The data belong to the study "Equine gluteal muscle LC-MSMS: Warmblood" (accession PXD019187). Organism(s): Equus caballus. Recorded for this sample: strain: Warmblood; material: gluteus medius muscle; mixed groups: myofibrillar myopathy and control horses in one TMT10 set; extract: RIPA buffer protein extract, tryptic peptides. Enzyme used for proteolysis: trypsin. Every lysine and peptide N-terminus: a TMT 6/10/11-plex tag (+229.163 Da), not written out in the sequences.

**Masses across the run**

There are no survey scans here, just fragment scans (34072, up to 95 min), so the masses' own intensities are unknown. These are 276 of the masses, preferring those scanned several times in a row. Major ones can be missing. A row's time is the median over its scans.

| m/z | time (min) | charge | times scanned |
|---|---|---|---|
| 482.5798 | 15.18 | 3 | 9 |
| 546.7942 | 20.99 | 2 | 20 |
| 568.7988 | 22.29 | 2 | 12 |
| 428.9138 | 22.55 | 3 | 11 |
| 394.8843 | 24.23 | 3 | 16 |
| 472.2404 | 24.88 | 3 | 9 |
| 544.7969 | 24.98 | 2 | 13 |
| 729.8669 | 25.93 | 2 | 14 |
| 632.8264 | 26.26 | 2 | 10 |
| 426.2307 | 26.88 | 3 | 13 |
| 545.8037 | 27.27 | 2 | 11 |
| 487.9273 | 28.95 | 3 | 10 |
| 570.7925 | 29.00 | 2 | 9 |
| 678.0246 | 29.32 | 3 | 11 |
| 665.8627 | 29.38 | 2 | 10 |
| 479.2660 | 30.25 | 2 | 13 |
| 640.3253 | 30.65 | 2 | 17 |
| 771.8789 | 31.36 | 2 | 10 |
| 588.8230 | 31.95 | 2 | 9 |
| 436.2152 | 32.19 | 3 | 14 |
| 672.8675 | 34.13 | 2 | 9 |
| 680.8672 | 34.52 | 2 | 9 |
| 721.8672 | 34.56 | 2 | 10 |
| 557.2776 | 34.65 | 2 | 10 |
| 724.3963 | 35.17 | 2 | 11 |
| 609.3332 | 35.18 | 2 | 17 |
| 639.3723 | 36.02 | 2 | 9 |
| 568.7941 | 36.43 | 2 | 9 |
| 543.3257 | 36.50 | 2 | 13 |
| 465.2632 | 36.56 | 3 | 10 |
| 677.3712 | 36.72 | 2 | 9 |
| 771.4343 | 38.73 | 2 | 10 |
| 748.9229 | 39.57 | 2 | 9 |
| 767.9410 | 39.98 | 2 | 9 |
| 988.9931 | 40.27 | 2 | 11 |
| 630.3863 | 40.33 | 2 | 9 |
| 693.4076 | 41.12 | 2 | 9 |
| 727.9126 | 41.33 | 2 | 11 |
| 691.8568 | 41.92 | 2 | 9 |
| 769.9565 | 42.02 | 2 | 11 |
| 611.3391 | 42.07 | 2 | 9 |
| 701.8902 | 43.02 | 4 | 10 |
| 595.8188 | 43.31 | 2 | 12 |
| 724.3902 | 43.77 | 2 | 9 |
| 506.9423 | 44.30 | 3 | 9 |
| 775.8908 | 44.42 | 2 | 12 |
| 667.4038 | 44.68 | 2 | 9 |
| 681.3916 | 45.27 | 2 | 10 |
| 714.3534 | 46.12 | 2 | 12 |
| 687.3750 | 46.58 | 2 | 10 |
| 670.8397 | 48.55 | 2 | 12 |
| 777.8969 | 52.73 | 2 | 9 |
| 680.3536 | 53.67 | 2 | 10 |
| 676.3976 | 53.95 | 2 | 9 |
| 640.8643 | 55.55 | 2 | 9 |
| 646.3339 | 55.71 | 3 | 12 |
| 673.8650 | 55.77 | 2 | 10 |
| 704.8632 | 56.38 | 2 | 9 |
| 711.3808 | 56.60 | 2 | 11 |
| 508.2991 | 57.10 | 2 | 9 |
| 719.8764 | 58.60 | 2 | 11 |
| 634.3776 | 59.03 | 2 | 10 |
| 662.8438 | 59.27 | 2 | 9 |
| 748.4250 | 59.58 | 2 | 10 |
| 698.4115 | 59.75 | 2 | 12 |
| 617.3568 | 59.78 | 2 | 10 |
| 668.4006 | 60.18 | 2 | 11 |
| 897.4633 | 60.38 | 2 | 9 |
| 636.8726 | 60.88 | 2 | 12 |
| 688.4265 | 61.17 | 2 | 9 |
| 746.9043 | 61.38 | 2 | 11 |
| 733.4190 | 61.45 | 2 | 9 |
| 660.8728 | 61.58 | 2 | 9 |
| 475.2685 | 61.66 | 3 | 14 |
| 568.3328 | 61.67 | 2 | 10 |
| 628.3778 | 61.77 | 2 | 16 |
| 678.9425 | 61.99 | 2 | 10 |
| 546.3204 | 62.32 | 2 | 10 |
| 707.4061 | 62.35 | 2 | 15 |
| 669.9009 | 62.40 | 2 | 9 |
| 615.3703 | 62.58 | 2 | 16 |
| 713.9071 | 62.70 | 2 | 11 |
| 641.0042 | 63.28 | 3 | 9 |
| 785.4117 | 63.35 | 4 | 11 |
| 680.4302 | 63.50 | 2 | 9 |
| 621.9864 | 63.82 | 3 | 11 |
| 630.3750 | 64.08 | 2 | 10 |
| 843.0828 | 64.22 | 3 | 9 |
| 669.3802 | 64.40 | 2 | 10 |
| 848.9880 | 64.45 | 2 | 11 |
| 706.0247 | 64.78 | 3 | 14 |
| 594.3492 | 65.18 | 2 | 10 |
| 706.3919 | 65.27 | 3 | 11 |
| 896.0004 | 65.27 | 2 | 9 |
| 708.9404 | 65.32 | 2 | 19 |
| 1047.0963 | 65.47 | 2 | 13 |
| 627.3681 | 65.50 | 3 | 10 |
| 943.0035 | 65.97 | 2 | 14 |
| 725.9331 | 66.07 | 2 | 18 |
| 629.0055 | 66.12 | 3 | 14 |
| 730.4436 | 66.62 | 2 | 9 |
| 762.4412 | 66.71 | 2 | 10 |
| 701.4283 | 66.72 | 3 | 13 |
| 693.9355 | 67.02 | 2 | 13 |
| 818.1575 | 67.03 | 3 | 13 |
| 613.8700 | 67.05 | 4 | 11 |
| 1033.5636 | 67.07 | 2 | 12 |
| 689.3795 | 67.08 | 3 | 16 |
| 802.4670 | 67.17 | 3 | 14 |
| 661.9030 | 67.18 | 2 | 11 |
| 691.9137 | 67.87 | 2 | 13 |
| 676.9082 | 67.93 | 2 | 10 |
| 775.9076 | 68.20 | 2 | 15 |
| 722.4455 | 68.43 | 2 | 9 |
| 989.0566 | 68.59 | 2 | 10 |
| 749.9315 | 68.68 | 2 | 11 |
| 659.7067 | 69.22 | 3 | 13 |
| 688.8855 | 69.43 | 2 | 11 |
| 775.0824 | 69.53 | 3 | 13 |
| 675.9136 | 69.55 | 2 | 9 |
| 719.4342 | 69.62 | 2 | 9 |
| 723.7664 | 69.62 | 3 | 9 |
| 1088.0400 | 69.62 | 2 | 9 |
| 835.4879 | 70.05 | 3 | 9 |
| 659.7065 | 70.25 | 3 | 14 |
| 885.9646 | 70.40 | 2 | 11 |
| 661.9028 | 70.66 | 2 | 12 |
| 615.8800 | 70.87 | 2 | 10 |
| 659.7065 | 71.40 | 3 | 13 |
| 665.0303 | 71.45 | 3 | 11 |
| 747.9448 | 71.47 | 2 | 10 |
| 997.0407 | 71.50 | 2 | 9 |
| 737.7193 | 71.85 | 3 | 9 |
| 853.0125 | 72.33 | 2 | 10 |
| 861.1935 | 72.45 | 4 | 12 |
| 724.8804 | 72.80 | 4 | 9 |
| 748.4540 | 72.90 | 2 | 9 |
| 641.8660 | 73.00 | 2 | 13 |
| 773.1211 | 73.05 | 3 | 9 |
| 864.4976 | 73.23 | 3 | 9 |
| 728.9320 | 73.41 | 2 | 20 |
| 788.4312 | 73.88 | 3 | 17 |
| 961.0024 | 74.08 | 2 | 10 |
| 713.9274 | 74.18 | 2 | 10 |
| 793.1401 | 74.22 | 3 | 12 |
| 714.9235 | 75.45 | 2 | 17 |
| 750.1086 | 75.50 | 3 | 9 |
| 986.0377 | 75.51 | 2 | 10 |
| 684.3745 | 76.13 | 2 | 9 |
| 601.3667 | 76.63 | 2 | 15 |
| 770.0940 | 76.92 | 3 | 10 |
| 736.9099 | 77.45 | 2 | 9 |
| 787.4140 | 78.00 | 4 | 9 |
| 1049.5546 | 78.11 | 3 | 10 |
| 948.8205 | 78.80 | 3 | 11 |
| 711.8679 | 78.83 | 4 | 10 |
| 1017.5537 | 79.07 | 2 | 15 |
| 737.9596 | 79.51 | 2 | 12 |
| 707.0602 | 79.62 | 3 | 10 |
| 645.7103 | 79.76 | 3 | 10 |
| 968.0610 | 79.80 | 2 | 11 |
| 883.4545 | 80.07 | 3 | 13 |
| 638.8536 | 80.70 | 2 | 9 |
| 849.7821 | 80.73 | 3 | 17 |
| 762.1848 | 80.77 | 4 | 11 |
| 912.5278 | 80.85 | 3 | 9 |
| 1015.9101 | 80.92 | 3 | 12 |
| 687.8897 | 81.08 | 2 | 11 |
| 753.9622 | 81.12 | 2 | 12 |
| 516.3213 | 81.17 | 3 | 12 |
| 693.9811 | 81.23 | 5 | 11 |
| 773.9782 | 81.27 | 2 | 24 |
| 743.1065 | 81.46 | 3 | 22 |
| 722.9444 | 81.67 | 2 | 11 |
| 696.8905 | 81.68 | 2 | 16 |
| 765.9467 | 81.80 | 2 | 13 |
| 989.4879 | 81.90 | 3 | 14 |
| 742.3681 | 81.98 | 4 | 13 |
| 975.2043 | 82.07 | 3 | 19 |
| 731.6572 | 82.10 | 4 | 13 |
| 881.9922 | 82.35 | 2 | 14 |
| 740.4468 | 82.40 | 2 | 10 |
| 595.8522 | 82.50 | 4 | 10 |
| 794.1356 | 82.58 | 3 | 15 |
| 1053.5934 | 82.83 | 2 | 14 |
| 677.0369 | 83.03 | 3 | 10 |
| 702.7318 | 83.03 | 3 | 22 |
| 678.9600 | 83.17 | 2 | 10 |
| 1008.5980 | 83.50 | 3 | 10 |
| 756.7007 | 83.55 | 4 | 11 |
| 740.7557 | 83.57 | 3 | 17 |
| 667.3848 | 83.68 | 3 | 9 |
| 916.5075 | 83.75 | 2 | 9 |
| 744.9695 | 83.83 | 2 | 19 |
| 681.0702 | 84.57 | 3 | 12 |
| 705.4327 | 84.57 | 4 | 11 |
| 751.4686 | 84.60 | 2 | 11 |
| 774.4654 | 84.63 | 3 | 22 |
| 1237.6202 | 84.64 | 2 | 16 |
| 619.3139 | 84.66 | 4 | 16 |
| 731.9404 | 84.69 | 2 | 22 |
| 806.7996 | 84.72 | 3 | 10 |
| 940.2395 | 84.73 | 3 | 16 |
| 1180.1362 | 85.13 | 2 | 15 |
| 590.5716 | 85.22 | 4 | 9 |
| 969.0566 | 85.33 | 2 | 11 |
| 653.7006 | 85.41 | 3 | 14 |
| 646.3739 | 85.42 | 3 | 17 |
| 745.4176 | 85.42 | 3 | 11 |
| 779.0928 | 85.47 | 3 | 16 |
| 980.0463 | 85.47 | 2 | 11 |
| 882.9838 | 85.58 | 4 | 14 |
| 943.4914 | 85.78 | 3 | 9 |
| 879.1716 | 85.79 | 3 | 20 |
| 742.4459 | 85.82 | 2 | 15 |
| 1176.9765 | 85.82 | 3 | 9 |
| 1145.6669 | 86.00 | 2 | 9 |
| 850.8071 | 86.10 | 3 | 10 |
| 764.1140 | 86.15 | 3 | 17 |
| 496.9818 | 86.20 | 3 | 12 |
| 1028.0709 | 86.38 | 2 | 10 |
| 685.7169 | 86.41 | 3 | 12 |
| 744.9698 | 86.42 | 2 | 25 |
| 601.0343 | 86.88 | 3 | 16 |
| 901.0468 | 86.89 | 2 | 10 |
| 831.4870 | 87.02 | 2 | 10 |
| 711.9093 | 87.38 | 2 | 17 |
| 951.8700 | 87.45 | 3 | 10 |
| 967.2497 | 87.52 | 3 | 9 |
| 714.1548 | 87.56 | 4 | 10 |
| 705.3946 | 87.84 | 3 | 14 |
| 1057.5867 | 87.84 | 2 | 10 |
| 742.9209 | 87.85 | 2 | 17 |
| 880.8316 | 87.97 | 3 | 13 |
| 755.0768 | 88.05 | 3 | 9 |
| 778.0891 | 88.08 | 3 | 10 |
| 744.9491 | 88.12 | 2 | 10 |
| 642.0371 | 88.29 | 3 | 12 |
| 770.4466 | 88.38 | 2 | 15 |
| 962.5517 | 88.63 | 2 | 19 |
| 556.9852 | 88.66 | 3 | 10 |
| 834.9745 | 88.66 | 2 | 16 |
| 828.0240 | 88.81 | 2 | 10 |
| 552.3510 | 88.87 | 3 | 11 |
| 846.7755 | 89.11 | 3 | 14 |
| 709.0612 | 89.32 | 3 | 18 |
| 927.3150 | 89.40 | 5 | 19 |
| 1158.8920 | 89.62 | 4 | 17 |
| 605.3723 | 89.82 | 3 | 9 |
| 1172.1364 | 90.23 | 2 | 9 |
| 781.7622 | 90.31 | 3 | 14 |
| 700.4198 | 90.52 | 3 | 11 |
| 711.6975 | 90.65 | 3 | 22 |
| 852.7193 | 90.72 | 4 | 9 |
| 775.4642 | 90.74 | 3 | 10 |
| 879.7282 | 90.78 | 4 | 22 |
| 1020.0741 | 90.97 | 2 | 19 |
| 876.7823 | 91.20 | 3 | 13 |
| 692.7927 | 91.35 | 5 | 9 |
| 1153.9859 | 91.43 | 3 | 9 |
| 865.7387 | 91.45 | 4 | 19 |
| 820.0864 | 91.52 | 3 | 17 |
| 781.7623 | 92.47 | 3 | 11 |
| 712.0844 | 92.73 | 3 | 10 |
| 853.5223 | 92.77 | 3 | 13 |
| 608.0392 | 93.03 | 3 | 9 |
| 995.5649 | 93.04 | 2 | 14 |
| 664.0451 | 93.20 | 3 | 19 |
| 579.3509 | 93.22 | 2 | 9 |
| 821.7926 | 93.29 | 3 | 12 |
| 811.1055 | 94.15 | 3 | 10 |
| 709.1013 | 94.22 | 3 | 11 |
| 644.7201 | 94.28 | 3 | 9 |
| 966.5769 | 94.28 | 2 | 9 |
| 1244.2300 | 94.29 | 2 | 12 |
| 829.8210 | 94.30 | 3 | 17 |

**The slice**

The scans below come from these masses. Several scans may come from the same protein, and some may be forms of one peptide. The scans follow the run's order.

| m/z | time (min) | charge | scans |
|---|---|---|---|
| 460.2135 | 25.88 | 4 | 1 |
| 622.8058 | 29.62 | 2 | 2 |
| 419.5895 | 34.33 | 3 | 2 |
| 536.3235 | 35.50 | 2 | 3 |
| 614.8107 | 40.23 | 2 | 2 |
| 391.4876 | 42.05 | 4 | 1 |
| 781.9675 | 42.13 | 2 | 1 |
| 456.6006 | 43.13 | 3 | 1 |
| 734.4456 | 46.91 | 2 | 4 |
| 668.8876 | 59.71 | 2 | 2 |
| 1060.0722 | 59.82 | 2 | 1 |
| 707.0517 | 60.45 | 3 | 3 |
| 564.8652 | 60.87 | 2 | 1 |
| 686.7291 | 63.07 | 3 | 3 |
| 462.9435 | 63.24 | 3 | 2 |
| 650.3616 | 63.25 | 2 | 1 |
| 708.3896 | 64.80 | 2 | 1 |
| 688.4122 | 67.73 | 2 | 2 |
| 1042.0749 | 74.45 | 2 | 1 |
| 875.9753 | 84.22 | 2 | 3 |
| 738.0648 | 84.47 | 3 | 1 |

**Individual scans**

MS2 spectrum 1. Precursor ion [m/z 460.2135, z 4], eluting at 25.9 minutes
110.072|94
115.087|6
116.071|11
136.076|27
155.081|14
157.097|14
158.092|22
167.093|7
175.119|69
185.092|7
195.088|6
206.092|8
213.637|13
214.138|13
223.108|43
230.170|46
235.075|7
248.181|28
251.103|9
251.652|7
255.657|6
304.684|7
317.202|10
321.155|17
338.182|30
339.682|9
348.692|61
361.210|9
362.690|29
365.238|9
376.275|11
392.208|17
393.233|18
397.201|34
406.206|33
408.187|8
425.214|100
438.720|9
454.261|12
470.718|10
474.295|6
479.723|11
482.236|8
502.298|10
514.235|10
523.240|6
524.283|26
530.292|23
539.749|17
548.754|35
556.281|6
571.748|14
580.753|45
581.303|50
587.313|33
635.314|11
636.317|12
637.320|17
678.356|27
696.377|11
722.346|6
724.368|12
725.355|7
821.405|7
Annotation: 175.119 [y1 +R]; 338.182 [y2 +Y]; 425.214 [y3 +S]; 524.283 [y4 +V]; 581.303 [y5 +G]; 678.356 [y6 +P]; 339.682 [y6²⁺]; 393.233 [b1 +Y]; 530.292 [b2 +H]; 587.313 [b3 +G]; 724.368 [b4 +H]; 362.690 [b4²⁺]; 406.206 [b5²⁺ +S]; 479.723 [b6²⁺ +M(+15.99)]; 523.240 [b7²⁺ +S]; 580.753 [b8²⁺ +D]; 158.092 [y1-NH3]; 321.155 [y2-NH3]; 408.187 [y3-NH3]; 470.718 [b6-H2O²⁺]; 571.748 [b8-H2O²⁺]; 365.238 [a1]; 502.298 [a2]; 696.377 [a4]; 155.081 [internal PG]; 157.097 [internal GV]; 167.093 [internal HG-CO]; 195.088 [internal HG]; 223.108 [internal SY-CO]; 235.075 [internal SM(+15.99)]; 251.103 [internal SY]; 110.072 [H immonium]; 136.076 [Y immonium]; 230.170 [intact tag]
Sequence: YHGHSM(+15.99)SDPGVSYR [0.99]

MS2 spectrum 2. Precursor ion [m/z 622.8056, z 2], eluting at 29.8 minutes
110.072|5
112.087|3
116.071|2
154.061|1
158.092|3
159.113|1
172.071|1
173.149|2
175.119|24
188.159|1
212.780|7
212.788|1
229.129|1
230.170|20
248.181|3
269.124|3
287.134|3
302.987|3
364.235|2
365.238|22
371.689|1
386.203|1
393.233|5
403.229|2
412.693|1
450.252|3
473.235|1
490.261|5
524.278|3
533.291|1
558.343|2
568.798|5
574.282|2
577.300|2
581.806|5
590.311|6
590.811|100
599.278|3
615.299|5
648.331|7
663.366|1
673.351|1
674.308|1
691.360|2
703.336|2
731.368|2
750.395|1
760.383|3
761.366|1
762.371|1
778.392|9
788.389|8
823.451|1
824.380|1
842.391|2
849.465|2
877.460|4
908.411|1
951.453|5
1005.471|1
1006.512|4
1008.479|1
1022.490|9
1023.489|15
Annotation: 175.119 [y1 +R]; 403.229 [y3 +VE]; 490.261 [y4 +S]; 648.331 [y6 +GT]; 393.233 [b1 +Y]; 450.252 [b2 +G]; 842.391 [b6]; 158.092 [y1-NH3]; 287.134 [y2-NH3]; 386.203 [y3-NH3]; 473.235 [y4-NH3]; 574.282 [y5-NH3]; 731.368 [y7-CH4SO]; 788.389 [y8-CH4SO]; 533.291 [b3-CH4SO]; 590.311 [b4-CH4SO]; 691.360 [b5-CH4SO]; 778.392 [b6-CH4SO]; 824.380 [b6-H2O]; 877.460 [b7-CH4SO]; 365.238 [a1]; 590.811 [precursor-CH4SO²⁺]; 112.087 [R-NH3 immonium]; 230.170 [intact tag]
Sequence: YGM(+15.99)GTSVER [0.99]

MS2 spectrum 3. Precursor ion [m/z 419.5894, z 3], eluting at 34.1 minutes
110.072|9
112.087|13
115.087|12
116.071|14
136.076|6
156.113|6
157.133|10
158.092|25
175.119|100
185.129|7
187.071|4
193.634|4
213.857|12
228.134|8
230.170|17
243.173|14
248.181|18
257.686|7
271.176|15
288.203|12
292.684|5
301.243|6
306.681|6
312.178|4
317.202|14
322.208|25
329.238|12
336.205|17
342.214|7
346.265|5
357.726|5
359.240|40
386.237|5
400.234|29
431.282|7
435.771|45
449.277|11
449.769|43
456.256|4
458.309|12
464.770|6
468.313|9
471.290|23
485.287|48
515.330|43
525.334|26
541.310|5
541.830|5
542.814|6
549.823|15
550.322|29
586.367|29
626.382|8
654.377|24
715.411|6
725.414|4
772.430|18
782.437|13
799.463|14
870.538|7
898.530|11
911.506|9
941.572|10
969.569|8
Annotation: 175.119 [y1 +R]; 288.203 [y2 +L]; 359.240 [y3 +A]; 458.309 [y4 +V]; 515.330 [y5 +G]; 586.367 [y6 +A]; 715.411 [y7 +E]; 772.430 [y8 +G]; 464.770 [y9²⁺ +R]; 329.238 [b1 +V]; 243.173 [b2²⁺ +R]; 336.205 [b4²⁺ +GE]; 799.463 [b6 +AG]; 400.234 [b6²⁺]; 898.530 [b7 +V]; 449.769 [b7²⁺]; 969.569 [b8 +A]; 485.287 [b8²⁺]; 541.830 [b9²⁺ +L]; 158.092 [y1-NH3]; 271.176 [y2-NH3]; 342.214 [y3-NH3]; 911.506 [y9-NH3]; 456.256 [y9-NH3²⁺]; 468.313 [b2-NH3]; 525.334 [b3-NH3]; 654.377 [b4-NH3]; 725.414 [b5-NH3]; 782.437 [b6-NH3]; 301.243 [a1]; 870.538 [a7]; 941.572 [a8]; 157.133 [internal AL-CO]; 185.129 [internal AL]; 187.071 [internal GE]; 228.134 [internal AGV]; 112.087 [R-NH3 immonium]; 230.170 [intact tag]
Sequence: VRGEAGVALR [0.99]

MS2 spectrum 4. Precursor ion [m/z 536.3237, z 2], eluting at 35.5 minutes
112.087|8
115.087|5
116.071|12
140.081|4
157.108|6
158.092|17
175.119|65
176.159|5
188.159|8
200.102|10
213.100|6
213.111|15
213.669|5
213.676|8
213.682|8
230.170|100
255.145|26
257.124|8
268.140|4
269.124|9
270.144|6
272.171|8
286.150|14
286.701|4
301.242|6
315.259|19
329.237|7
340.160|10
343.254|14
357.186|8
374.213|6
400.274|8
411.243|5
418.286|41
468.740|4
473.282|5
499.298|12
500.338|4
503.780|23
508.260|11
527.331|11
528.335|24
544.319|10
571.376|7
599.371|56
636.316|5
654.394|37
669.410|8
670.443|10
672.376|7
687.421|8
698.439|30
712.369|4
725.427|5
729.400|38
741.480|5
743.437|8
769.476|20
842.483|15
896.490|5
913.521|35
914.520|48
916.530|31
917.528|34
Annotation: 175.119 [y1 +R]; 374.213 [y3 +AQ]; 473.282 [y4 +V]; 544.319 [y5 +A]; 672.376 [y6 +Q]; 729.400 [y7 +G]; 343.254 [b1 +I]; 400.274 [b2 +G]; 528.335 [b3 +Q]; 599.371 [b4 +A]; 698.439 [b5 +V]; 769.476 [b6 +A]; 157.108 [y1-H2O]; 158.092 [y1-NH3]; 286.150 [y2-NH3]; 357.186 [y3-NH3]; 712.369 [y7-NH3]; 315.259 [a1]; 500.338 [a3]; 571.376 [a4]; 670.443 [a5]; 741.480 [a6]; 257.124 [internal GQA]; 112.087 [R-NH3 immonium]; 230.170 [intact tag]
Sequence: IGQAVAQR [0.99]

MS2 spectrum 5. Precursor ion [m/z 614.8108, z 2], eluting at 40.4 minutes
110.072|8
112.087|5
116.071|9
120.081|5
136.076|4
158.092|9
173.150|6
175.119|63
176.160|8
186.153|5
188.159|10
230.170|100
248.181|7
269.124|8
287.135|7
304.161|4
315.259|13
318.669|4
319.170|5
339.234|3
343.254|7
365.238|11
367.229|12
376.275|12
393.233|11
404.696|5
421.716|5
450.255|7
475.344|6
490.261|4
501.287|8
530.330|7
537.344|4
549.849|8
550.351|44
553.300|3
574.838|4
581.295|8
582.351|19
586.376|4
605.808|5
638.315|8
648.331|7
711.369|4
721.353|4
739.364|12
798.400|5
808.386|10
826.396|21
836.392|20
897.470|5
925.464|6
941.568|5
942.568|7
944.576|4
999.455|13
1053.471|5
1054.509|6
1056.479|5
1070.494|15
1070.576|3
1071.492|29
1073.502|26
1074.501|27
Against scan 2, this peptide measures about 15.99 Da lighter. The peaks in common include scan 2's b1, b2, y1, y4 and y6. Moved by the same mass: scan 2's b6 to 826.396.
Annotation: 175.119 [y1 +R]; 304.161 [y2 +E]; 490.261 [y4 +SV]; 648.331 [y6 +GT]; 836.392 [y8 +GM]; 393.233 [b1 +Y]; 450.255 [b2 +G]; 581.295 [b3 +M]; 638.315 [b4 +G]; 739.364 [b5 +T]; 826.396 [b6 +S]; 925.464 [b7 +V]; 1054.509 [b8 +E]; 158.092 [y1-NH3]; 287.135 [y2-NH3]; 721.353 [b5-H2O]; 808.386 [b6-H2O]; 365.238 [a1]; 553.300 [a3]; 711.369 [a5]; 798.400 [a6]; 897.470 [a7]; 605.808 [precursor-H2O²⁺]; 112.087 [R-NH3 immonium]; 136.076 [Y immonium]; 230.170 [intact tag]
Sequence: YGMGTSVER [0.99]

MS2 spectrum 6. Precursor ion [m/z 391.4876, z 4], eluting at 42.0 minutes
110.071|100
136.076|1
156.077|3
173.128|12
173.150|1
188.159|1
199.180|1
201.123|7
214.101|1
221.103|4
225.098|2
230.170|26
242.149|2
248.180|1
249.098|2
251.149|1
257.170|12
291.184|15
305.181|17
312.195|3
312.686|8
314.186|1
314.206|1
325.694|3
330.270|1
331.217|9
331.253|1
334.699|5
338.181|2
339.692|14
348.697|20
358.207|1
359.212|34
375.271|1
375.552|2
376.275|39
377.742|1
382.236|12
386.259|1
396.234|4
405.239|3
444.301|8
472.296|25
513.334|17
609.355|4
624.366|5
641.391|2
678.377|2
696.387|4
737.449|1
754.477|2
Annotation: 376.275 [y1 +K]; 513.334 [y2 +H]; 257.170 [y2²⁺]; 641.391 [y3 +Q]; 754.477 [y4 +L]; 377.742 [y4²⁺]; 359.212 [b1 +E]; 609.355 [b3 +HL]; 305.181 [b3²⁺]; 405.239 [b5²⁺ +IS]; 624.366 [y3-NH3]; 312.686 [y3-NH3²⁺]; 737.449 [y4-NH3]; 396.234 [b5-H2O²⁺]; 331.217 [a1]; 173.128 [internal IS-CO]; 201.123 [internal IS]; 242.149 [internal LQ]; 251.149 [internal HL]; 314.206 [internal LIS]; 110.071 [H immonium]; 230.170 [intact tag]
Sequence: EHLISLQHK [0.50]; or EHLISLHQK [0.15]; or EHLSILHQK [0.05]; or another sequence or form [0.30]
The peaks leave doubt about the order of one residue pair.

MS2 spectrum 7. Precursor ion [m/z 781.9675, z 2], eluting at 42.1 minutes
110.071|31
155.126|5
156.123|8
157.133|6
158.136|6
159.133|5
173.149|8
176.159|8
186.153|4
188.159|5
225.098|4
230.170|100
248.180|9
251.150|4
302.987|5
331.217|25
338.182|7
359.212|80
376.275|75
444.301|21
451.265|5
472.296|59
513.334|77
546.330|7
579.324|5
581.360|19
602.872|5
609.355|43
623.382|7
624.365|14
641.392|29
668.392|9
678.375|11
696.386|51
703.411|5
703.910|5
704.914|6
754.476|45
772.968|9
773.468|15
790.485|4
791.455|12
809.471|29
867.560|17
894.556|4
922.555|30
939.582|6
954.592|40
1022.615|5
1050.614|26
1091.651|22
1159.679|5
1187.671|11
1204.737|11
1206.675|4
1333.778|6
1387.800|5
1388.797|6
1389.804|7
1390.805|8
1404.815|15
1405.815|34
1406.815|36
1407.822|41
Annotation: 376.275 [y1 +K]; 513.334 [y2 +H]; 641.392 [y3 +Q]; 754.476 [y4 +L]; 954.592 [y6 +IS]; 1204.737 [y8 +HL]; 602.872 [y8²⁺]; 359.212 [b1 +E]; 609.355 [b3 +HL]; 809.471 [b5 +IS]; 922.555 [b6 +L]; 1050.614 [b7 +Q]; 1187.671 [b8 +H]; 623.382 [y3-H2O]; 624.365 [y3-NH3]; 791.455 [b5-H2O]; 331.217 [a1]; 581.360 [a3]; 894.556 [a6]; 1022.615 [a7]; 1159.679 [a8]; 772.968 [precursor-H2O²⁺]; 251.150 [internal HL]; 451.265 [internal HLIS]; 110.071 [H immonium]; 230.170 [intact tag]; 773.468 [precursor-H2O²⁺ iso1]
Sequence: EHLISLQHK [0.30]; or ELHISLHQK [0.25]; or EHLSILHQK [0.15]; or another sequence or form [0.30]

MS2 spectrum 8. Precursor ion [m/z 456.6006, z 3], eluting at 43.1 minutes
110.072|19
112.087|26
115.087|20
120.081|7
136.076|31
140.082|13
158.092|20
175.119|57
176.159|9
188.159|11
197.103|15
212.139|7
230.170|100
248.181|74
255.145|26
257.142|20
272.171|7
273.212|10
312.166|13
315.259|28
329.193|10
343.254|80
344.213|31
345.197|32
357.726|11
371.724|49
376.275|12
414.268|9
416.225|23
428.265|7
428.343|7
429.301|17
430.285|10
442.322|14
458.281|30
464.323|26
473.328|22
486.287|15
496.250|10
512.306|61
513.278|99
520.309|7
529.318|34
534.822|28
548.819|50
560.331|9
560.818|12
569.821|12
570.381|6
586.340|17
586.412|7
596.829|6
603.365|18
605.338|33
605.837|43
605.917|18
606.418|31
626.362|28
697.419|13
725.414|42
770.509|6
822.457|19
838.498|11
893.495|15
Annotation: 175.119 [y1 +R]; 272.171 [y2 +P]; 329.193 [y3 +G]; 416.225 [y4 +S]; 513.278 [y5 +P]; 257.142 [y5²⁺]; 626.362 [y6 +L]; 512.306 [y10²⁺]; 345.197 [b1 +D]; 458.281 [b2 +L]; 529.318 [b3 +A]; 586.340 [b4 +G]; 371.724 [b5²⁺ +R]; 428.265 [b6²⁺ +L]; 520.309 [b8²⁺ +PS]; 548.819 [b9²⁺ +G]; 158.092 [y1-NH3]; 255.145 [y2-NH3]; 312.166 [y3-NH3]; 496.250 [y5-NH3]; 822.457 [y8-NH3]; 893.495 [y9-NH3]; 725.414 [b5-NH3]; 838.498 [b6-NH3]; 430.285 [a2]; 112.087 [R-NH3 immonium]; 230.170 [intact tag]
Sequence: DLAGRLPSGPR [0.99]

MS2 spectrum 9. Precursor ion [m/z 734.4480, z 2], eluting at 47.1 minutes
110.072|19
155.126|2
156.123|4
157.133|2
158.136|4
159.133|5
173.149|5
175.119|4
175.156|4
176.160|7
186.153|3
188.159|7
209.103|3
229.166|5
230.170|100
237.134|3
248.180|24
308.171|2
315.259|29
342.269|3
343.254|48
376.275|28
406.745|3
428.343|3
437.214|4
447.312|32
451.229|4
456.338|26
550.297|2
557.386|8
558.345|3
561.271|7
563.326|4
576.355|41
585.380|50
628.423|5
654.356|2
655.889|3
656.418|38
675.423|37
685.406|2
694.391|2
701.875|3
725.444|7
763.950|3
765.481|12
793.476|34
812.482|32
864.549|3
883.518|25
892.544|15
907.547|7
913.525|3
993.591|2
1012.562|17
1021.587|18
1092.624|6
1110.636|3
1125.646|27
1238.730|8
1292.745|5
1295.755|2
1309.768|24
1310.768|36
Annotation: 376.275 [y1 +K]; 447.312 [y2 +A]; 576.355 [y3 +E]; 675.423 [y4 +V]; 812.482 [y5 +H]; 406.745 [y5²⁺]; 883.518 [y6 +A]; 1012.562 [y7 +E]; 1125.646 [y8 +L]; 563.326 [y8²⁺]; 343.254 [b1 +I]; 456.338 [b2 +L]; 585.380 [b3 +E]; 656.418 [b4 +A]; 793.476 [b5 +H]; 892.544 [b6 +V]; 1021.587 [b7 +E]; 1092.624 [b8 +A]; 558.345 [y3-H2O]; 315.259 [a1]; 428.343 [a2]; 557.386 [a3]; 628.423 [a4]; 765.481 [a5]; 864.549 [a6]; 993.591 [a7]; 725.444 [precursor-H2O²⁺]; 209.103 [internal AH]; 237.134 [internal HV]; 308.171 [internal AHV]; 437.214 [internal EAHV]; 451.229 [internal LEAH]; 110.072 [H immonium]; 230.170 [intact tag]
Sequence: ILEAHVEAK [0.99]

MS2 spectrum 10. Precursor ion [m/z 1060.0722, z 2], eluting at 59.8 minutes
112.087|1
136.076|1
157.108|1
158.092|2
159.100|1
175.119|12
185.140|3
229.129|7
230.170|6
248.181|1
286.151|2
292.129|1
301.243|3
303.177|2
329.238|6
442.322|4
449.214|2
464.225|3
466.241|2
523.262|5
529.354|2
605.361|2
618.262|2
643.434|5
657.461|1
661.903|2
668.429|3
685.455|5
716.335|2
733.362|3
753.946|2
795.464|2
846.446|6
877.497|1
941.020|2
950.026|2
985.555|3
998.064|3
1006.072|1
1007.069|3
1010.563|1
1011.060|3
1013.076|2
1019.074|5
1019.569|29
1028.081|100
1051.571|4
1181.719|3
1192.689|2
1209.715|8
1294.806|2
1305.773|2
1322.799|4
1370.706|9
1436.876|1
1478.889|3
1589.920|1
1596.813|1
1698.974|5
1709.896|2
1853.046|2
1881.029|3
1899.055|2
Annotation: 175.119 [y1 +R]; 303.177 [y2 +Q]; 466.241 [y3 +Y]; 329.238 [b1 +V]; 442.322 [b2 +L]; 529.354 [b3 +S]; 685.455 [b4 +R]; 1209.715 [b9]; 605.361 [b9²⁺]; 1322.799 [b10 +L]; 661.903 [b10²⁺]; 753.946 [b12²⁺ +PS]; 157.108 [y1-H2O]; 158.092 [y1-NH3]; 286.151 [y2-NH3]; 449.214 [y3-NH3]; 733.362 [y6-CH4SO]; 846.446 [y7-CH4SO]; 1370.706 [y12-CH4SO]; 668.429 [b4-NH3]; 1192.689 [b9-NH3]; 1305.773 [b10-NH3]; 1589.920 [b13-CH4SO]; 301.243 [a1]; 657.461 [a4]; 1181.719 [a9]; 1294.806 [a10]; 1028.081 [precursor-CH4SO²⁺]; 1051.571 [precursor-NH3²⁺]; 112.087 [R-NH3 immonium]; 136.076 [Y immonium]; 230.170 [intact tag]
Sequence: VLSRPNALELPSM(+15.99)YQR [0.99]

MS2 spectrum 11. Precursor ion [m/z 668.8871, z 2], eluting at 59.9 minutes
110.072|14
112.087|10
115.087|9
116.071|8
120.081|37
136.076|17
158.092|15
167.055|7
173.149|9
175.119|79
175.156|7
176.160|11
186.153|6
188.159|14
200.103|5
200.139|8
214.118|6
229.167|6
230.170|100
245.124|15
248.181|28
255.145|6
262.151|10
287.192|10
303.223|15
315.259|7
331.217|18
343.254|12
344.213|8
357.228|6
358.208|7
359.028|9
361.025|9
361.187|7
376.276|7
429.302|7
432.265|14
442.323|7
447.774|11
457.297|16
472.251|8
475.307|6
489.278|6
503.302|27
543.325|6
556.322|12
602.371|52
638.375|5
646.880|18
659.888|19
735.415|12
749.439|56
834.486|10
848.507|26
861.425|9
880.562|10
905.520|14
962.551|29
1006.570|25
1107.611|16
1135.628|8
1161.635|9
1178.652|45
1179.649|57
Annotation: 175.119 [y1 +R]; 262.151 [y2 +S]; 489.278 [y4 +NI]; 735.415 [y6 +FV]; 834.486 [y7 +V]; 905.520 [y8 +A]; 1006.570 [y9 +T]; 331.217 [b1 +T]; 432.265 [b2 +T]; 503.302 [b3 +A]; 602.371 [b4 +V]; 749.439 [b5 +F]; 848.507 [b6 +V]; 962.551 [b7 +N]; 158.092 [y1-NH3]; 245.124 [y2-NH3]; 357.228 [y3-H2O]; 358.208 [y3-NH3]; 472.251 [y4-NH3]; 303.223 [a1]; 475.307 [a3]; 659.888 [precursor-H2O²⁺]; 214.118 [internal VN]; 361.187 [internal FVN]; 112.087 [R-NH3 immonium]; 120.081 [F immonium]; 230.170 [intact tag]
Sequence: TTAVFVNISR [0.99]

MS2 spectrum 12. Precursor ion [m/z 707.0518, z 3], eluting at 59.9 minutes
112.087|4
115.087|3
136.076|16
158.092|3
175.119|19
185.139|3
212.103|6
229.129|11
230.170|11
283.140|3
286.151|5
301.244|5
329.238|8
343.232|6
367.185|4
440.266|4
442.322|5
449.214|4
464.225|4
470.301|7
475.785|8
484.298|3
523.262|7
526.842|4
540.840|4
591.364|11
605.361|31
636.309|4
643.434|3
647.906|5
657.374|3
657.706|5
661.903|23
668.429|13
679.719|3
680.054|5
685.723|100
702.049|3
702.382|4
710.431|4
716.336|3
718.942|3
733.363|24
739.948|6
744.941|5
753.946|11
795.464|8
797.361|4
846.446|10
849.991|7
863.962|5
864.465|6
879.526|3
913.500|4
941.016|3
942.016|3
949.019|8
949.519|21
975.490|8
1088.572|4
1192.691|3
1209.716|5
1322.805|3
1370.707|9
Same neutral mass as scan 10, at another charge and at about the same time. The peaks in common include scan 10's b1, b2, b9, b9²⁺, b10, b10²⁺, b12²⁺ and y1.
Annotation: 175.119 [y1 +R]; 797.361 [y6]; 329.238 [b1 +V]; 442.322 [b2 +L]; 343.232 [b4²⁺ +SR]; 484.298 [b7²⁺ +PNA]; 540.840 [b8²⁺ +L]; 1209.716 [b9 +E]; 605.361 [b9²⁺]; 1322.805 [b10 +L]; 661.903 [b10²⁺]; 710.431 [b11²⁺ +P]; 753.946 [b12²⁺ +S]; 158.092 [y1-NH3]; 286.151 [y2-NH3]; 449.214 [y3-NH3]; 636.309 [y5-CH4SO]; 733.363 [y6-CH4SO]; 846.446 [y7-CH4SO]; 975.490 [y8-CH4SO]; 1088.572 [y9-CH4SO]; 1370.707 [y12-CH4SO]; 668.429 [b4-NH3]; 879.526 [b6-NH3]; 440.266 [b6-NH3²⁺]; 475.785 [b7-NH3²⁺]; 1192.691 [b9-NH3]; 744.941 [b12-H2O²⁺]; 301.244 [a1]; 685.723 [precursor-CH4SO³⁺]; 283.140 [internal PNA]; 112.087 [R-NH3 immonium]; 136.076 [Y immonium]; 230.170 [intact tag]
Sequence: VLSRPNALELPSM(+15.99)YQR [0.99]

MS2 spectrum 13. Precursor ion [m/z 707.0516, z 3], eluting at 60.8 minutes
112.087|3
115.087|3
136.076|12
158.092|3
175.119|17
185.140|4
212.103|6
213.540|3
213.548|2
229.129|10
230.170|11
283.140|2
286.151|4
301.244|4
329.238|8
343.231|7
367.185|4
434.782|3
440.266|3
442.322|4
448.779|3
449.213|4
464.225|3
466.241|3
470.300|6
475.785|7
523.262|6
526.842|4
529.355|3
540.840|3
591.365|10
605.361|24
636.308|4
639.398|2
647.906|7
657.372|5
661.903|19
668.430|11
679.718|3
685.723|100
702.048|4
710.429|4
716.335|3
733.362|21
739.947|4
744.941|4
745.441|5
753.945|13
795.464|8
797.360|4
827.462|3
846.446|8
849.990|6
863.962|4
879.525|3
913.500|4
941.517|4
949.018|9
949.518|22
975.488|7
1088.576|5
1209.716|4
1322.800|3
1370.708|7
The same precursor as scan 12. Shared peaks include scan 12's b9, b9²⁺, b10, b10²⁺, b11²⁺, b12²⁺, y1 and y6.
Annotation: 175.119 [y1 +R]; 466.241 [y3 +YQ]; 797.360 [y6 +PSM(+15.99)]; 329.238 [b1 +V]; 442.322 [b2 +L]; 529.355 [b3 +S]; 343.231 [b4²⁺ +R]; 448.779 [b6²⁺ +PN]; 540.840 [b8²⁺ +AL]; 1209.716 [b9 +E]; 605.361 [b9²⁺]; 1322.800 [b10 +L]; 661.903 [b10²⁺]; 710.429 [b11²⁺ +P]; 753.945 [b12²⁺ +S]; 827.462 [b13²⁺ +M(+15.99)]; 158.092 [y1-NH3]; 286.151 [y2-NH3]; 449.213 [y3-NH3]; 636.308 [y5-CH4SO]; 733.362 [y6-CH4SO]; 846.446 [y7-CH4SO]; 975.488 [y8-CH4SO]; 1088.576 [y9-CH4SO]; 1370.708 [y12-CH4SO]; 668.430 [b4-NH3]; 879.525 [b6-NH3]; 440.266 [b6-NH3²⁺]; 475.785 [b7-NH3²⁺]; 744.941 [b12-H2O²⁺]; 301.244 [a1]; 685.723 [precursor-CH4SO³⁺]; 283.140 [internal PNA]; 112.087 [R-NH3 immonium]; 136.076 [Y immonium]; 230.170 [intact tag]; 745.441 [b12-H2O²⁺ iso1]
Sequence: VLSRPNALELPSM(+15.99)YQR [0.99]

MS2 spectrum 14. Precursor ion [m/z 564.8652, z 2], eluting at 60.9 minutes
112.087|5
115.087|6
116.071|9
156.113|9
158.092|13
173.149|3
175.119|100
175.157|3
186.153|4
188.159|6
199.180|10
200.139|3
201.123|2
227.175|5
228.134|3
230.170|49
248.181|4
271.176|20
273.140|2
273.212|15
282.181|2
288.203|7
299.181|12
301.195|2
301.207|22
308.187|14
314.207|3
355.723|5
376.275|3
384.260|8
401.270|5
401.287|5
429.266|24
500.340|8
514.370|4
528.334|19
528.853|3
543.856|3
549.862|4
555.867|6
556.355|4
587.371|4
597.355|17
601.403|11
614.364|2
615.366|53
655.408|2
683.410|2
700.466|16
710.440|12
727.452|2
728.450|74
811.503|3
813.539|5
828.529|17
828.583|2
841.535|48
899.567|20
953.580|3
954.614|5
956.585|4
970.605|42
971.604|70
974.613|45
Annotation: 175.119 [y1 +R]; 288.203 [y2 +I]; 401.287 [y3 +L]; 514.370 [y4 +L]; 601.403 [y5 +S]; 700.466 [y6 +V]; 828.529 [y7 +Q]; 301.207 [b1 +A]; 429.266 [b2 +Q]; 528.334 [b3 +V]; 615.366 [b4 +S]; 728.450 [b5 +L]; 841.535 [b6 +L]; 954.614 [b7 +I]; 158.092 [y1-NH3]; 271.176 [y2-NH3]; 384.260 [y3-NH3]; 811.503 [y7-NH3]; 597.355 [b4-H2O]; 710.440 [b5-H2O]; 273.212 [a1]; 401.270 [a2]; 500.340 [a3]; 587.371 [a4]; 813.539 [a6]; 555.867 [precursor-H2O²⁺]; 556.355 [precursor-NH3²⁺]; 199.180 [internal LL-CO]; 200.139 [internal QV-CO]; 201.123 [internal SL]; 227.175 [internal LL]; 228.134 [internal QV]; 314.207 [internal SLL]; 112.087 [R-NH3 immonium]; 230.170 [intact tag]
Sequence: AQVSLLIR [0.99]

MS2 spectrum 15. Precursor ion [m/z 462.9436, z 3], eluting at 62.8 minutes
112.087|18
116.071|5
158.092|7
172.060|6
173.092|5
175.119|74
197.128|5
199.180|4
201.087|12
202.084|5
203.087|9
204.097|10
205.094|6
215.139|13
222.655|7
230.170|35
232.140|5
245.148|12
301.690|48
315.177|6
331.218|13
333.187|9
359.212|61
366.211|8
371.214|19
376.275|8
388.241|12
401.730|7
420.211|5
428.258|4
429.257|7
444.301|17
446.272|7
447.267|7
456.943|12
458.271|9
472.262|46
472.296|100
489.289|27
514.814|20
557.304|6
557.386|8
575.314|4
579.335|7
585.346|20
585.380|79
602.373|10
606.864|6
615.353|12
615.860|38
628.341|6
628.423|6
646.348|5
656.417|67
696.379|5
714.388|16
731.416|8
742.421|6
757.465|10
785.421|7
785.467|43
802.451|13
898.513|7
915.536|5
Annotation: 175.119 [y1 +R]; 331.218 [y2 +R]; 388.241 [y3 +G]; 489.289 [y4 +T]; 245.148 [y4²⁺]; 602.373 [y5 +L]; 301.690 [y5²⁺]; 731.416 [y6 +E]; 366.211 [y6²⁺]; 802.451 [y7 +A]; 401.730 [y7²⁺]; 915.536 [y8 +L]; 458.271 [y8²⁺]; 514.814 [y9²⁺ +I]; 359.212 [b1 +E]; 472.296 [b2 +I]; 585.380 [b3 +L]; 656.417 [b4 +A]; 785.467 [b5 +E]; 606.864 [b9²⁺]; 158.092 [y1-NH3]; 371.214 [y3-NH3]; 472.262 [y4-NH3]; 585.346 [y5-NH3]; 714.388 [y6-NH3]; 785.421 [y7-NH3]; 898.513 [y8-NH3]; 444.301 [a2]; 557.386 [a3]; 628.423 [a4]; 757.465 [a5]; 456.943 [precursor-H2O³⁺]; 173.092 [internal AE-CO]; 197.128 [internal LT-H2O]; 201.087 [internal AE]; 215.139 [internal LT]; 315.177 [internal TGR]; 428.258 [internal LTGR]; 112.087 [R-NH3 immonium]; 230.170 [intact tag]
Sequence: EILAELTGRR [0.99]

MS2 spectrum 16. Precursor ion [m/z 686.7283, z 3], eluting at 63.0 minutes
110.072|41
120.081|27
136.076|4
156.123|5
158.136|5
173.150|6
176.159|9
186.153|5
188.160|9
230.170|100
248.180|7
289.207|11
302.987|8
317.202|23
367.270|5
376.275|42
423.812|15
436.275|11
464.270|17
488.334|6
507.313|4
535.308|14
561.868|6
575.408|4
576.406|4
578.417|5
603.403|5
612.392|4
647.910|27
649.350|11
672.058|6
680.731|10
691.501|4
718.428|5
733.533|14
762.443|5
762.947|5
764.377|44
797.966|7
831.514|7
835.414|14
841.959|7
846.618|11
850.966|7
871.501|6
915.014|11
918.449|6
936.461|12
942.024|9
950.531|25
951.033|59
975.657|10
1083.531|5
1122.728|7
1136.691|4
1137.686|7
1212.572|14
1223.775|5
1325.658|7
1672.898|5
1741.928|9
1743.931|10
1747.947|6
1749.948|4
Annotation: 376.275 [y1 +K]; 733.533 [y2 +K]; 367.270 [y2²⁺]; 846.618 [y3 +I]; 423.812 [y3²⁺]; 975.657 [y4 +E]; 488.334 [y4²⁺]; 1122.728 [y5 +F]; 561.868 [y5²⁺]; 1223.775 [y6 +T]; 612.392 [y6²⁺]; 647.910 [y7²⁺ +A]; 762.443 [y9²⁺ +ND]; 797.966 [y10²⁺ +A]; 871.501 [y11²⁺ +F]; 317.202 [b1 +S]; 464.270 [b2 +F]; 535.308 [b3 +A]; 649.350 [b4 +N]; 764.377 [b5 +D]; 835.414 [b6 +A]; 936.461 [b7 +T]; 1083.531 [b8 +F]; 1212.572 [b9 +E]; 1325.658 [b10 +I]; 841.959 [b11²⁺ +K]; 918.449 [b7-H2O]; 289.207 [a1]; 436.275 [a2]; 507.313 [a3]; 680.731 [precursor-H2O³⁺]; 120.081 [F immonium]; 230.170 [intact tag]; 762.947 [y9²⁺ iso1]
Sequence: SFANDATFEIKK [0.99]

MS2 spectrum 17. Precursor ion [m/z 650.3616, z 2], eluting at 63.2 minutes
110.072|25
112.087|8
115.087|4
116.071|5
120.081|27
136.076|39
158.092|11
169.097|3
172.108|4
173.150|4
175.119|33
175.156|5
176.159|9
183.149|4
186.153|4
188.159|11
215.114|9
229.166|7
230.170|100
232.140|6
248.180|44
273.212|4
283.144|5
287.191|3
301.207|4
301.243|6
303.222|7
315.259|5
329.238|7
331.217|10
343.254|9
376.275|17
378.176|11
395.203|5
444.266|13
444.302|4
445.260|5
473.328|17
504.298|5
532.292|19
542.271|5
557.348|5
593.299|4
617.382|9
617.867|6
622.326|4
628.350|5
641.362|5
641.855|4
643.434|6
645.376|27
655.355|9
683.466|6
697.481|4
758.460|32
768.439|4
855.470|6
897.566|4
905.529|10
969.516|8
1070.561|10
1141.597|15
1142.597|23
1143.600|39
Annotation: 175.119 [y1 +R]; 232.140 [y2 +G]; 395.203 [y3 +Y]; 542.271 [y4 +F]; 655.355 [y5 +L]; 768.439 [y6 +I]; 855.470 [y7 +S]; 969.516 [y8 +N]; 331.217 [b1 +T]; 445.260 [b2 +N]; 532.292 [b3 +S]; 645.376 [b4 +I]; 758.460 [b5 +L]; 905.529 [b6 +F]; 158.092 [y1-NH3]; 215.114 [y2-NH3]; 378.176 [y3-NH3]; 628.350 [b4-NH3]; 303.222 [a1]; 504.298 [a3]; 617.382 [a4]; 641.362 [precursor-H2O²⁺]; 641.855 [precursor-NH3²⁺]; 112.087 [R-NH3 immonium]; 120.081 [F immonium]; 136.076 [Y immonium]; 230.170 [intact tag]
Sequence: TNSILFYGR [0.99]

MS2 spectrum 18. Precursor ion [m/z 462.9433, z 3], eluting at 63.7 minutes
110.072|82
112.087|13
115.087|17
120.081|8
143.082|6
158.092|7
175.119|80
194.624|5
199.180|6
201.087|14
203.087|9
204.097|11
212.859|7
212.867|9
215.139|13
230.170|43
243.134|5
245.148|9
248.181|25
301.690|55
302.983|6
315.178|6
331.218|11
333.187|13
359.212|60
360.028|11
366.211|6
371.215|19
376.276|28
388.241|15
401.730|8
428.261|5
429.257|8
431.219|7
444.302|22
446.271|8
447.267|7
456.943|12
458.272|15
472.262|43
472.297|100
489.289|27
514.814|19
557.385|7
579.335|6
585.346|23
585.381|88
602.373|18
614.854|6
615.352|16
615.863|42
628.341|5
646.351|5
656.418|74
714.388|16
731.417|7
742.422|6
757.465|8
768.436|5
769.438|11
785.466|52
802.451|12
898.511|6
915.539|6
Same precursor as scan 15. Recurring here: that scan's y5²⁺, y6, y6²⁺, y7, y7²⁺, y8, y8²⁺ and y9²⁺.
Annotation: 175.119 [y1 +R]; 331.218 [y2 +R]; 388.241 [y3 +G]; 194.624 [y3²⁺]; 489.289 [y4 +T]; 245.148 [y4²⁺]; 602.373 [y5 +L]; 301.690 [y5²⁺]; 731.417 [y6 +E]; 366.211 [y6²⁺]; 802.451 [y7 +A]; 401.730 [y7²⁺]; 915.539 [y8 +L]; 458.272 [y8²⁺]; 514.814 [y9²⁺ +I]; 359.212 [b1 +E]; 472.297 [b2 +I]; 585.381 [b3 +L]; 656.418 [b4 +A]; 785.466 [b5 +E]; 158.092 [y1-NH3]; 371.215 [y3-NH3]; 472.262 [y4-NH3]; 585.346 [y5-NH3]; 714.388 [y6-NH3]; 898.511 [y8-NH3]; 444.302 [a2]; 557.385 [a3]; 757.465 [a5]; 456.943 [precursor-H2O³⁺]; 201.087 [internal AE]; 215.139 [internal LT]; 243.134 [internal EL]; 315.178 [internal TGR]; 428.261 [internal LTGR]; 112.087 [R-NH3 immonium]; 230.170 [intact tag]
Sequence: EILAELTGRR [0.99]

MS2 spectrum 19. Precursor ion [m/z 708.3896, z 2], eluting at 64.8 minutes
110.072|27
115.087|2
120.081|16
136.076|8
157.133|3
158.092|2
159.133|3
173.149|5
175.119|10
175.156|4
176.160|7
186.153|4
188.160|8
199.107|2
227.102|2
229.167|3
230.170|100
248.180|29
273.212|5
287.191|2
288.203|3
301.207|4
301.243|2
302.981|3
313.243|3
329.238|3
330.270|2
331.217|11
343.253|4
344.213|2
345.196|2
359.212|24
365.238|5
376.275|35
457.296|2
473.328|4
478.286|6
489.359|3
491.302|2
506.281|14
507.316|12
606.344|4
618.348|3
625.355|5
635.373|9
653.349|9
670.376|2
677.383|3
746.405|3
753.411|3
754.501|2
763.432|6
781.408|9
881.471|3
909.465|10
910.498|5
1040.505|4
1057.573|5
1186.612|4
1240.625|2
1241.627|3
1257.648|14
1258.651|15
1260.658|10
Annotation: 376.275 [y1 +K]; 507.316 [y2 +M]; 635.373 [y3 +Q]; 763.432 [y4 +Q]; 910.498 [y5 +F]; 1057.573 [y6 +F]; 359.212 [b1 +E]; 506.281 [b2 +F]; 653.349 [b3 +F]; 781.408 [b4 +Q]; 909.465 [b5 +Q]; 1040.505 [b6 +M]; 618.348 [y3-NH3]; 746.405 [y4-NH3]; 331.217 [a1]; 478.286 [a2]; 625.355 [a3]; 753.411 [a4]; 881.471 [a5]; 120.081 [F immonium]; 230.170 [intact tag]
Sequence: EFFQQMK [0.99]

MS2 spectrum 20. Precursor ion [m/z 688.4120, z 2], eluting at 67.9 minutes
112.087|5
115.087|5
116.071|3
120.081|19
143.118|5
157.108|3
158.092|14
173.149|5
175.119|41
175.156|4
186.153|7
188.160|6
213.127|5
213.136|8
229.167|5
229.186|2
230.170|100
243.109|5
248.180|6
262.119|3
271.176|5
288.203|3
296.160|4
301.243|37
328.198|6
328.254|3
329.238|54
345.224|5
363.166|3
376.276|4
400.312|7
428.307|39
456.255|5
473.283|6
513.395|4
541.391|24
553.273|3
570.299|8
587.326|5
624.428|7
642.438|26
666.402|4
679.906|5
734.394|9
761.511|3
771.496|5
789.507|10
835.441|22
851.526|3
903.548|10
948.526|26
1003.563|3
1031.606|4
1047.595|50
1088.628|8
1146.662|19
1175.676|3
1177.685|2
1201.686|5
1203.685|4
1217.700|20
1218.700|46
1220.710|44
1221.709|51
Annotation: 175.119 [y1 +R]; 288.203 [y2 +L]; 345.224 [y3 +G]; 473.283 [y4 +Q]; 587.326 [y5 +N]; 734.394 [y6 +F]; 835.441 [y7 +T]; 948.526 [y8 +I]; 1047.595 [y9 +V]; 329.238 [b1 +V]; 428.307 [b2 +V]; 541.391 [b3 +I]; 642.438 [b4 +T]; 789.507 [b5 +F]; 903.548 [b6 +N]; 1031.606 [b7 +Q]; 1088.628 [b8 +G]; 157.108 [y1-H2O]; 158.092 [y1-NH3]; 271.176 [y2-NH3]; 328.198 [y3-NH3]; 456.255 [y4-NH3]; 570.299 [y5-NH3]; 624.428 [b4-H2O]; 771.496 [b5-H2O]; 301.243 [a1]; 400.312 [a2]; 513.395 [a3]; 761.511 [a5]; 679.906 [precursor-NH3²⁺]; 243.109 [internal NQ]; 262.119 [internal FN]; 363.166 [internal TFN]; 112.087 [R-NH3 immonium]; 120.081 [F immonium]; 230.170 [intact tag]
Sequence: VVITFNQGLR [0.99]

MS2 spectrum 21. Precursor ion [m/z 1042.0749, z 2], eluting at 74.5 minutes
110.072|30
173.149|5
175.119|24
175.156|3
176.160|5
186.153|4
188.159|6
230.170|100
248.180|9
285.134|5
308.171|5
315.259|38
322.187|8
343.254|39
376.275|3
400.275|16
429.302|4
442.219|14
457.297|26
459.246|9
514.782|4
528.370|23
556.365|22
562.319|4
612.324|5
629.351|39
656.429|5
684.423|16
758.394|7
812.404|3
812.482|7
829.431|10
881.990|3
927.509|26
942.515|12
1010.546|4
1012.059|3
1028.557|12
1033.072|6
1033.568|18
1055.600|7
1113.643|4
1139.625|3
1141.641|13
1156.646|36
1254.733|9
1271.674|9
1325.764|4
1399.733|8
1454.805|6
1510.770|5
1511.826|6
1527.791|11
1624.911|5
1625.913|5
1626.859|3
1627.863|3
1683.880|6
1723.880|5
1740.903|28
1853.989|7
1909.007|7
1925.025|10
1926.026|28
Annotation: 175.119 [y1 +R]; 322.187 [y2 +F]; 459.246 [y3 +H]; 629.351 [y5 +GL]; 758.394 [y6 +E]; 829.431 [y7 +A]; 942.515 [y8 +L]; 1055.600 [y9 +I]; 1156.646 [y10 +T]; 1271.674 [y11 +D]; 1399.733 [y12 +Q]; 1527.791 [y13 +Q]; 1626.859 [y14 +V]; 1683.880 [y15 +G]; 1740.903 [y16 +G]; 343.254 [b1 +I]; 400.275 [b2 +G]; 457.297 [b3 +G]; 556.365 [b4 +V]; 684.423 [b5 +Q]; 812.482 [b6 +Q]; 927.509 [b7 +D]; 1028.557 [b8 +T]; 1141.641 [b9 +I]; 1254.733 [b10 +L]; 1325.764 [b11 +A]; 1454.805 [b12 +E]; 1511.826 [b13 +G]; 1624.911 [b14 +L]; 442.219 [y3-NH3]; 612.324 [y5-NH3]; 812.404 [y7-NH3]; 1139.625 [y10-NH3]; 1510.770 [y13-NH3]; 1723.880 [y16-NH3]; 1010.546 [b8-H2O]; 315.259 [a1]; 429.302 [a3]; 528.370 [a4]; 656.429 [a5]; 1113.643 [a9]; 1033.072 [precursor-H2O²⁺]; 1033.568 [precursor-NH3²⁺]; 285.134 [internal HF]; 308.171 [internal GLH]; 110.072 [H immonium]; 230.170 [intact tag]; 1625.913 [b14 iso1]; 1627.863 [y14 iso1]
Sequence: IGGVQQDTILAEGLHFR [0.99]

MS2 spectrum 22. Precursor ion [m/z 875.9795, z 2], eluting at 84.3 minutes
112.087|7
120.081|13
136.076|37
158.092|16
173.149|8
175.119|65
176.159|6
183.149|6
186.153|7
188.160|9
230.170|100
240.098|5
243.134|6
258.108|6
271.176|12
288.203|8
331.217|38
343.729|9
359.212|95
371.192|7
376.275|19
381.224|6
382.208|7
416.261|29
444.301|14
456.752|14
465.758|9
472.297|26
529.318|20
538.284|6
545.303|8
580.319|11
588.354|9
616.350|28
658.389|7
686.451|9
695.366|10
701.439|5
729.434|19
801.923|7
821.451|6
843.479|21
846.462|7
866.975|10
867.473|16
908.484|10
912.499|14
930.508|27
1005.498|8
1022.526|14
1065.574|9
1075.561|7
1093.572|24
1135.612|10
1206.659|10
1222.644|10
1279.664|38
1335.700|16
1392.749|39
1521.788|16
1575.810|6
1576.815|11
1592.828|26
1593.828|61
Annotation: 175.119 [y1 +R]; 288.203 [y2 +L]; 416.261 [y3 +Q]; 545.303 [y4 +E]; 658.389 [y5 +L]; 821.451 [y6 +Y]; 908.484 [y7 +S]; 1022.526 [y8 +N]; 1135.612 [y9 +L]; 1222.644 [y10 +S]; 1279.664 [y11 +G]; 1392.749 [y12 +L]; 359.212 [b1 +E]; 472.297 [b2 +L]; 529.318 [b3 +G]; 616.350 [b4 +S]; 729.434 [b5 +L]; 843.479 [b6 +N]; 930.508 [b7 +S]; 1093.572 [b8 +Y]; 1206.659 [b9 +L]; 1335.700 [b10 +E]; 158.092 [y1-NH3]; 271.176 [y2-NH3]; 1005.498 [y8-NH3]; 912.499 [b7-H2O]; 1075.561 [b8-H2O]; 331.217 [a1]; 444.301 [a2]; 588.354 [a4]; 701.439 [a5]; 1065.574 [a8]; 866.975 [precursor-H2O²⁺]; 867.473 [precursor-NH3²⁺]; 240.098 [internal EQ-H2O]; 243.134 [internal LE]; 258.108 [internal EQ]; 371.192 [internal LEQ]; 112.087 [R-NH3 immonium]; 136.076 [Y immonium]; 230.170 [intact tag]
Sequence: ELGSLNSYLEQLR [0.99]

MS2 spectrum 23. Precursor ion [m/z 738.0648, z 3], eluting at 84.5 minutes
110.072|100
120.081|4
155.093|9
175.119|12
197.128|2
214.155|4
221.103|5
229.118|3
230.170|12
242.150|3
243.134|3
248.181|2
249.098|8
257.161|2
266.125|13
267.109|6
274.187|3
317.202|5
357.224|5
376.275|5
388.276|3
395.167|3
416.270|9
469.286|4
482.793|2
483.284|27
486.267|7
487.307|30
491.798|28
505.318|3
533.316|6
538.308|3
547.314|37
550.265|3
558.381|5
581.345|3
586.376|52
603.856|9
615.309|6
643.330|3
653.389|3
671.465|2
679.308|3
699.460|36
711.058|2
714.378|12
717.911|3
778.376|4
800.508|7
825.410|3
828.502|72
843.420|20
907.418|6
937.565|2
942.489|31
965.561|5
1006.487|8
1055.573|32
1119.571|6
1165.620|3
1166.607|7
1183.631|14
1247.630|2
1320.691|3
Annotation: 175.119 [y1 +R]; 274.187 [y2 +V]; 550.265 [y4 +EM(+15.99)]; 679.308 [y5 +E]; 778.376 [y6 +V]; 907.418 [y7 +E]; 1006.487 [y8 +V]; 1119.571 [y9 +L]; 1247.630 [y10 +Q]; 317.202 [b1 +S]; 416.270 [b2 +V]; 487.307 [b3 +A]; 586.376 [b4 +V]; 699.460 [b5 +L]; 828.502 [b6 +E]; 965.561 [b7 +H]; 483.284 [b7²⁺]; 547.314 [b8²⁺ +Q]; 603.856 [b9²⁺ +L]; 653.389 [b10²⁺ +V]; 717.911 [b11²⁺ +E]; 257.161 [y2-NH3]; 357.224 [y3-CH4SO]; 486.267 [y4-CH4SO]; 714.378 [y6-CH4SO]; 843.420 [y7-CH4SO]; 942.489 [y8-CH4SO]; 1055.573 [y9-CH4SO]; 1183.631 [y10-CH4SO]; 615.309 [y10-H2O²⁺]; 1320.691 [y11-CH4SO]; 538.308 [b8-H2O²⁺]; 388.276 [a2]; 558.381 [a4]; 671.465 [a5]; 800.508 [a6]; 937.565 [a7]; 214.155 [internal QL-CO]; 229.118 [internal VE]; 242.150 [internal QL]; 243.134 [internal LE]; 249.098 [internal EH-H2O]; 266.125 [internal HQ]; 267.109 [internal EH]; 395.167 [internal EHQ]; 110.072 [H immonium]; 230.170 [intact tag]
Sequence: SVAVLEHQLVEVEEM(+15.99)VR [0.99]

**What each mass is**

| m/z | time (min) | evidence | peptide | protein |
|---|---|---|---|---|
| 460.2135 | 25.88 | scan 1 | YHGHSM(+15.99)SDPGVSYR | PDHA1 |
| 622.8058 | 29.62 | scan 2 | YGM(+15.99)GTSVER | PDHA1 |
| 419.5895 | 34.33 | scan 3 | VRGEAGVALR | TRIM72 |
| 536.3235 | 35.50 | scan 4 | IGQAVAQR | GRHPR |
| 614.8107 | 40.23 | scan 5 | YGMGTSVER | PDHA1 |
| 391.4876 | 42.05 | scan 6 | EHLISLQHK (uncertain) | - |
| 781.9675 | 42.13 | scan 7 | EHLISLQHK (only a guess) | - |
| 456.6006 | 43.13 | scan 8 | DLAGRLPSGPR | PHB2 |
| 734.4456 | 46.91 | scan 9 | ILEAHVEAK | TRIM72 |
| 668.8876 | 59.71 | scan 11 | TTAVFVNISR | GRHPR |
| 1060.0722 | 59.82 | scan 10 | VLSRPNALELPSM(+15.99)YQR | PHB2 |
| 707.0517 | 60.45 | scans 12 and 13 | VLSRPNALELPSM(+15.99)YQR | PHB2 |
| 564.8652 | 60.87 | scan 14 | AQVSLLIR | PHB2 |
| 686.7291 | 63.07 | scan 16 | SFANDATFEIKK | PDHA1 |
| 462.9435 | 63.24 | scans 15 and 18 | EILAELTGRR | PDHA1 |
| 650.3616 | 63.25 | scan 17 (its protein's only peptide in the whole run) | TNSILFYGR | SERPINB10 (rests on one peptide) |
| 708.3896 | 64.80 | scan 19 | EFFQQMK | GRHPR |
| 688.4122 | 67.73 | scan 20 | VVITFNQGLR | ACSS1 |
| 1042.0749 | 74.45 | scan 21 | IGGVQQDTILAEGLHFR | PHB2 |
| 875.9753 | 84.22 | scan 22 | ELGSLNSYLEQLR | TRIM72 |
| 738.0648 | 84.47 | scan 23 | SVAVLEHQLVEVEEM(+15.99)VR | TRIM72 |

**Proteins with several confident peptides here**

- Scans 1, 2, 5, 15, 16 and 18: 4 peptides of Pyruvate dehydrogenase E1 component subunit alpha (PDHA1, F6WQM7). These scans cover residues 29-40, 140-149, 234-242 and 296-309 of its 397 residues.
- Scans 3, 9, 22 and 23: 4 peptides of Tripartite motif-containing protein 72 (TRIM72, A0A9L0RXQ7). These scans cover residues 150-166, 197-206, 208-220 and 390-398 of its 531 residues.
- Scans 4, 11 and 19: 3 peptides of Glyoxylate reductase/hydroxypyruvate reductase (GRHPR, F6YQH0). These scans cover residues 164-171 and 229-245 of its 327 residues.
- Scans 8, 10, 12, 13, 14 and 21: 4 peptides of Prohibitin (PHB2, F6XXH8). These scans cover residues 7-17, 55-71, 108-123 and 158-165 of its 299 residues.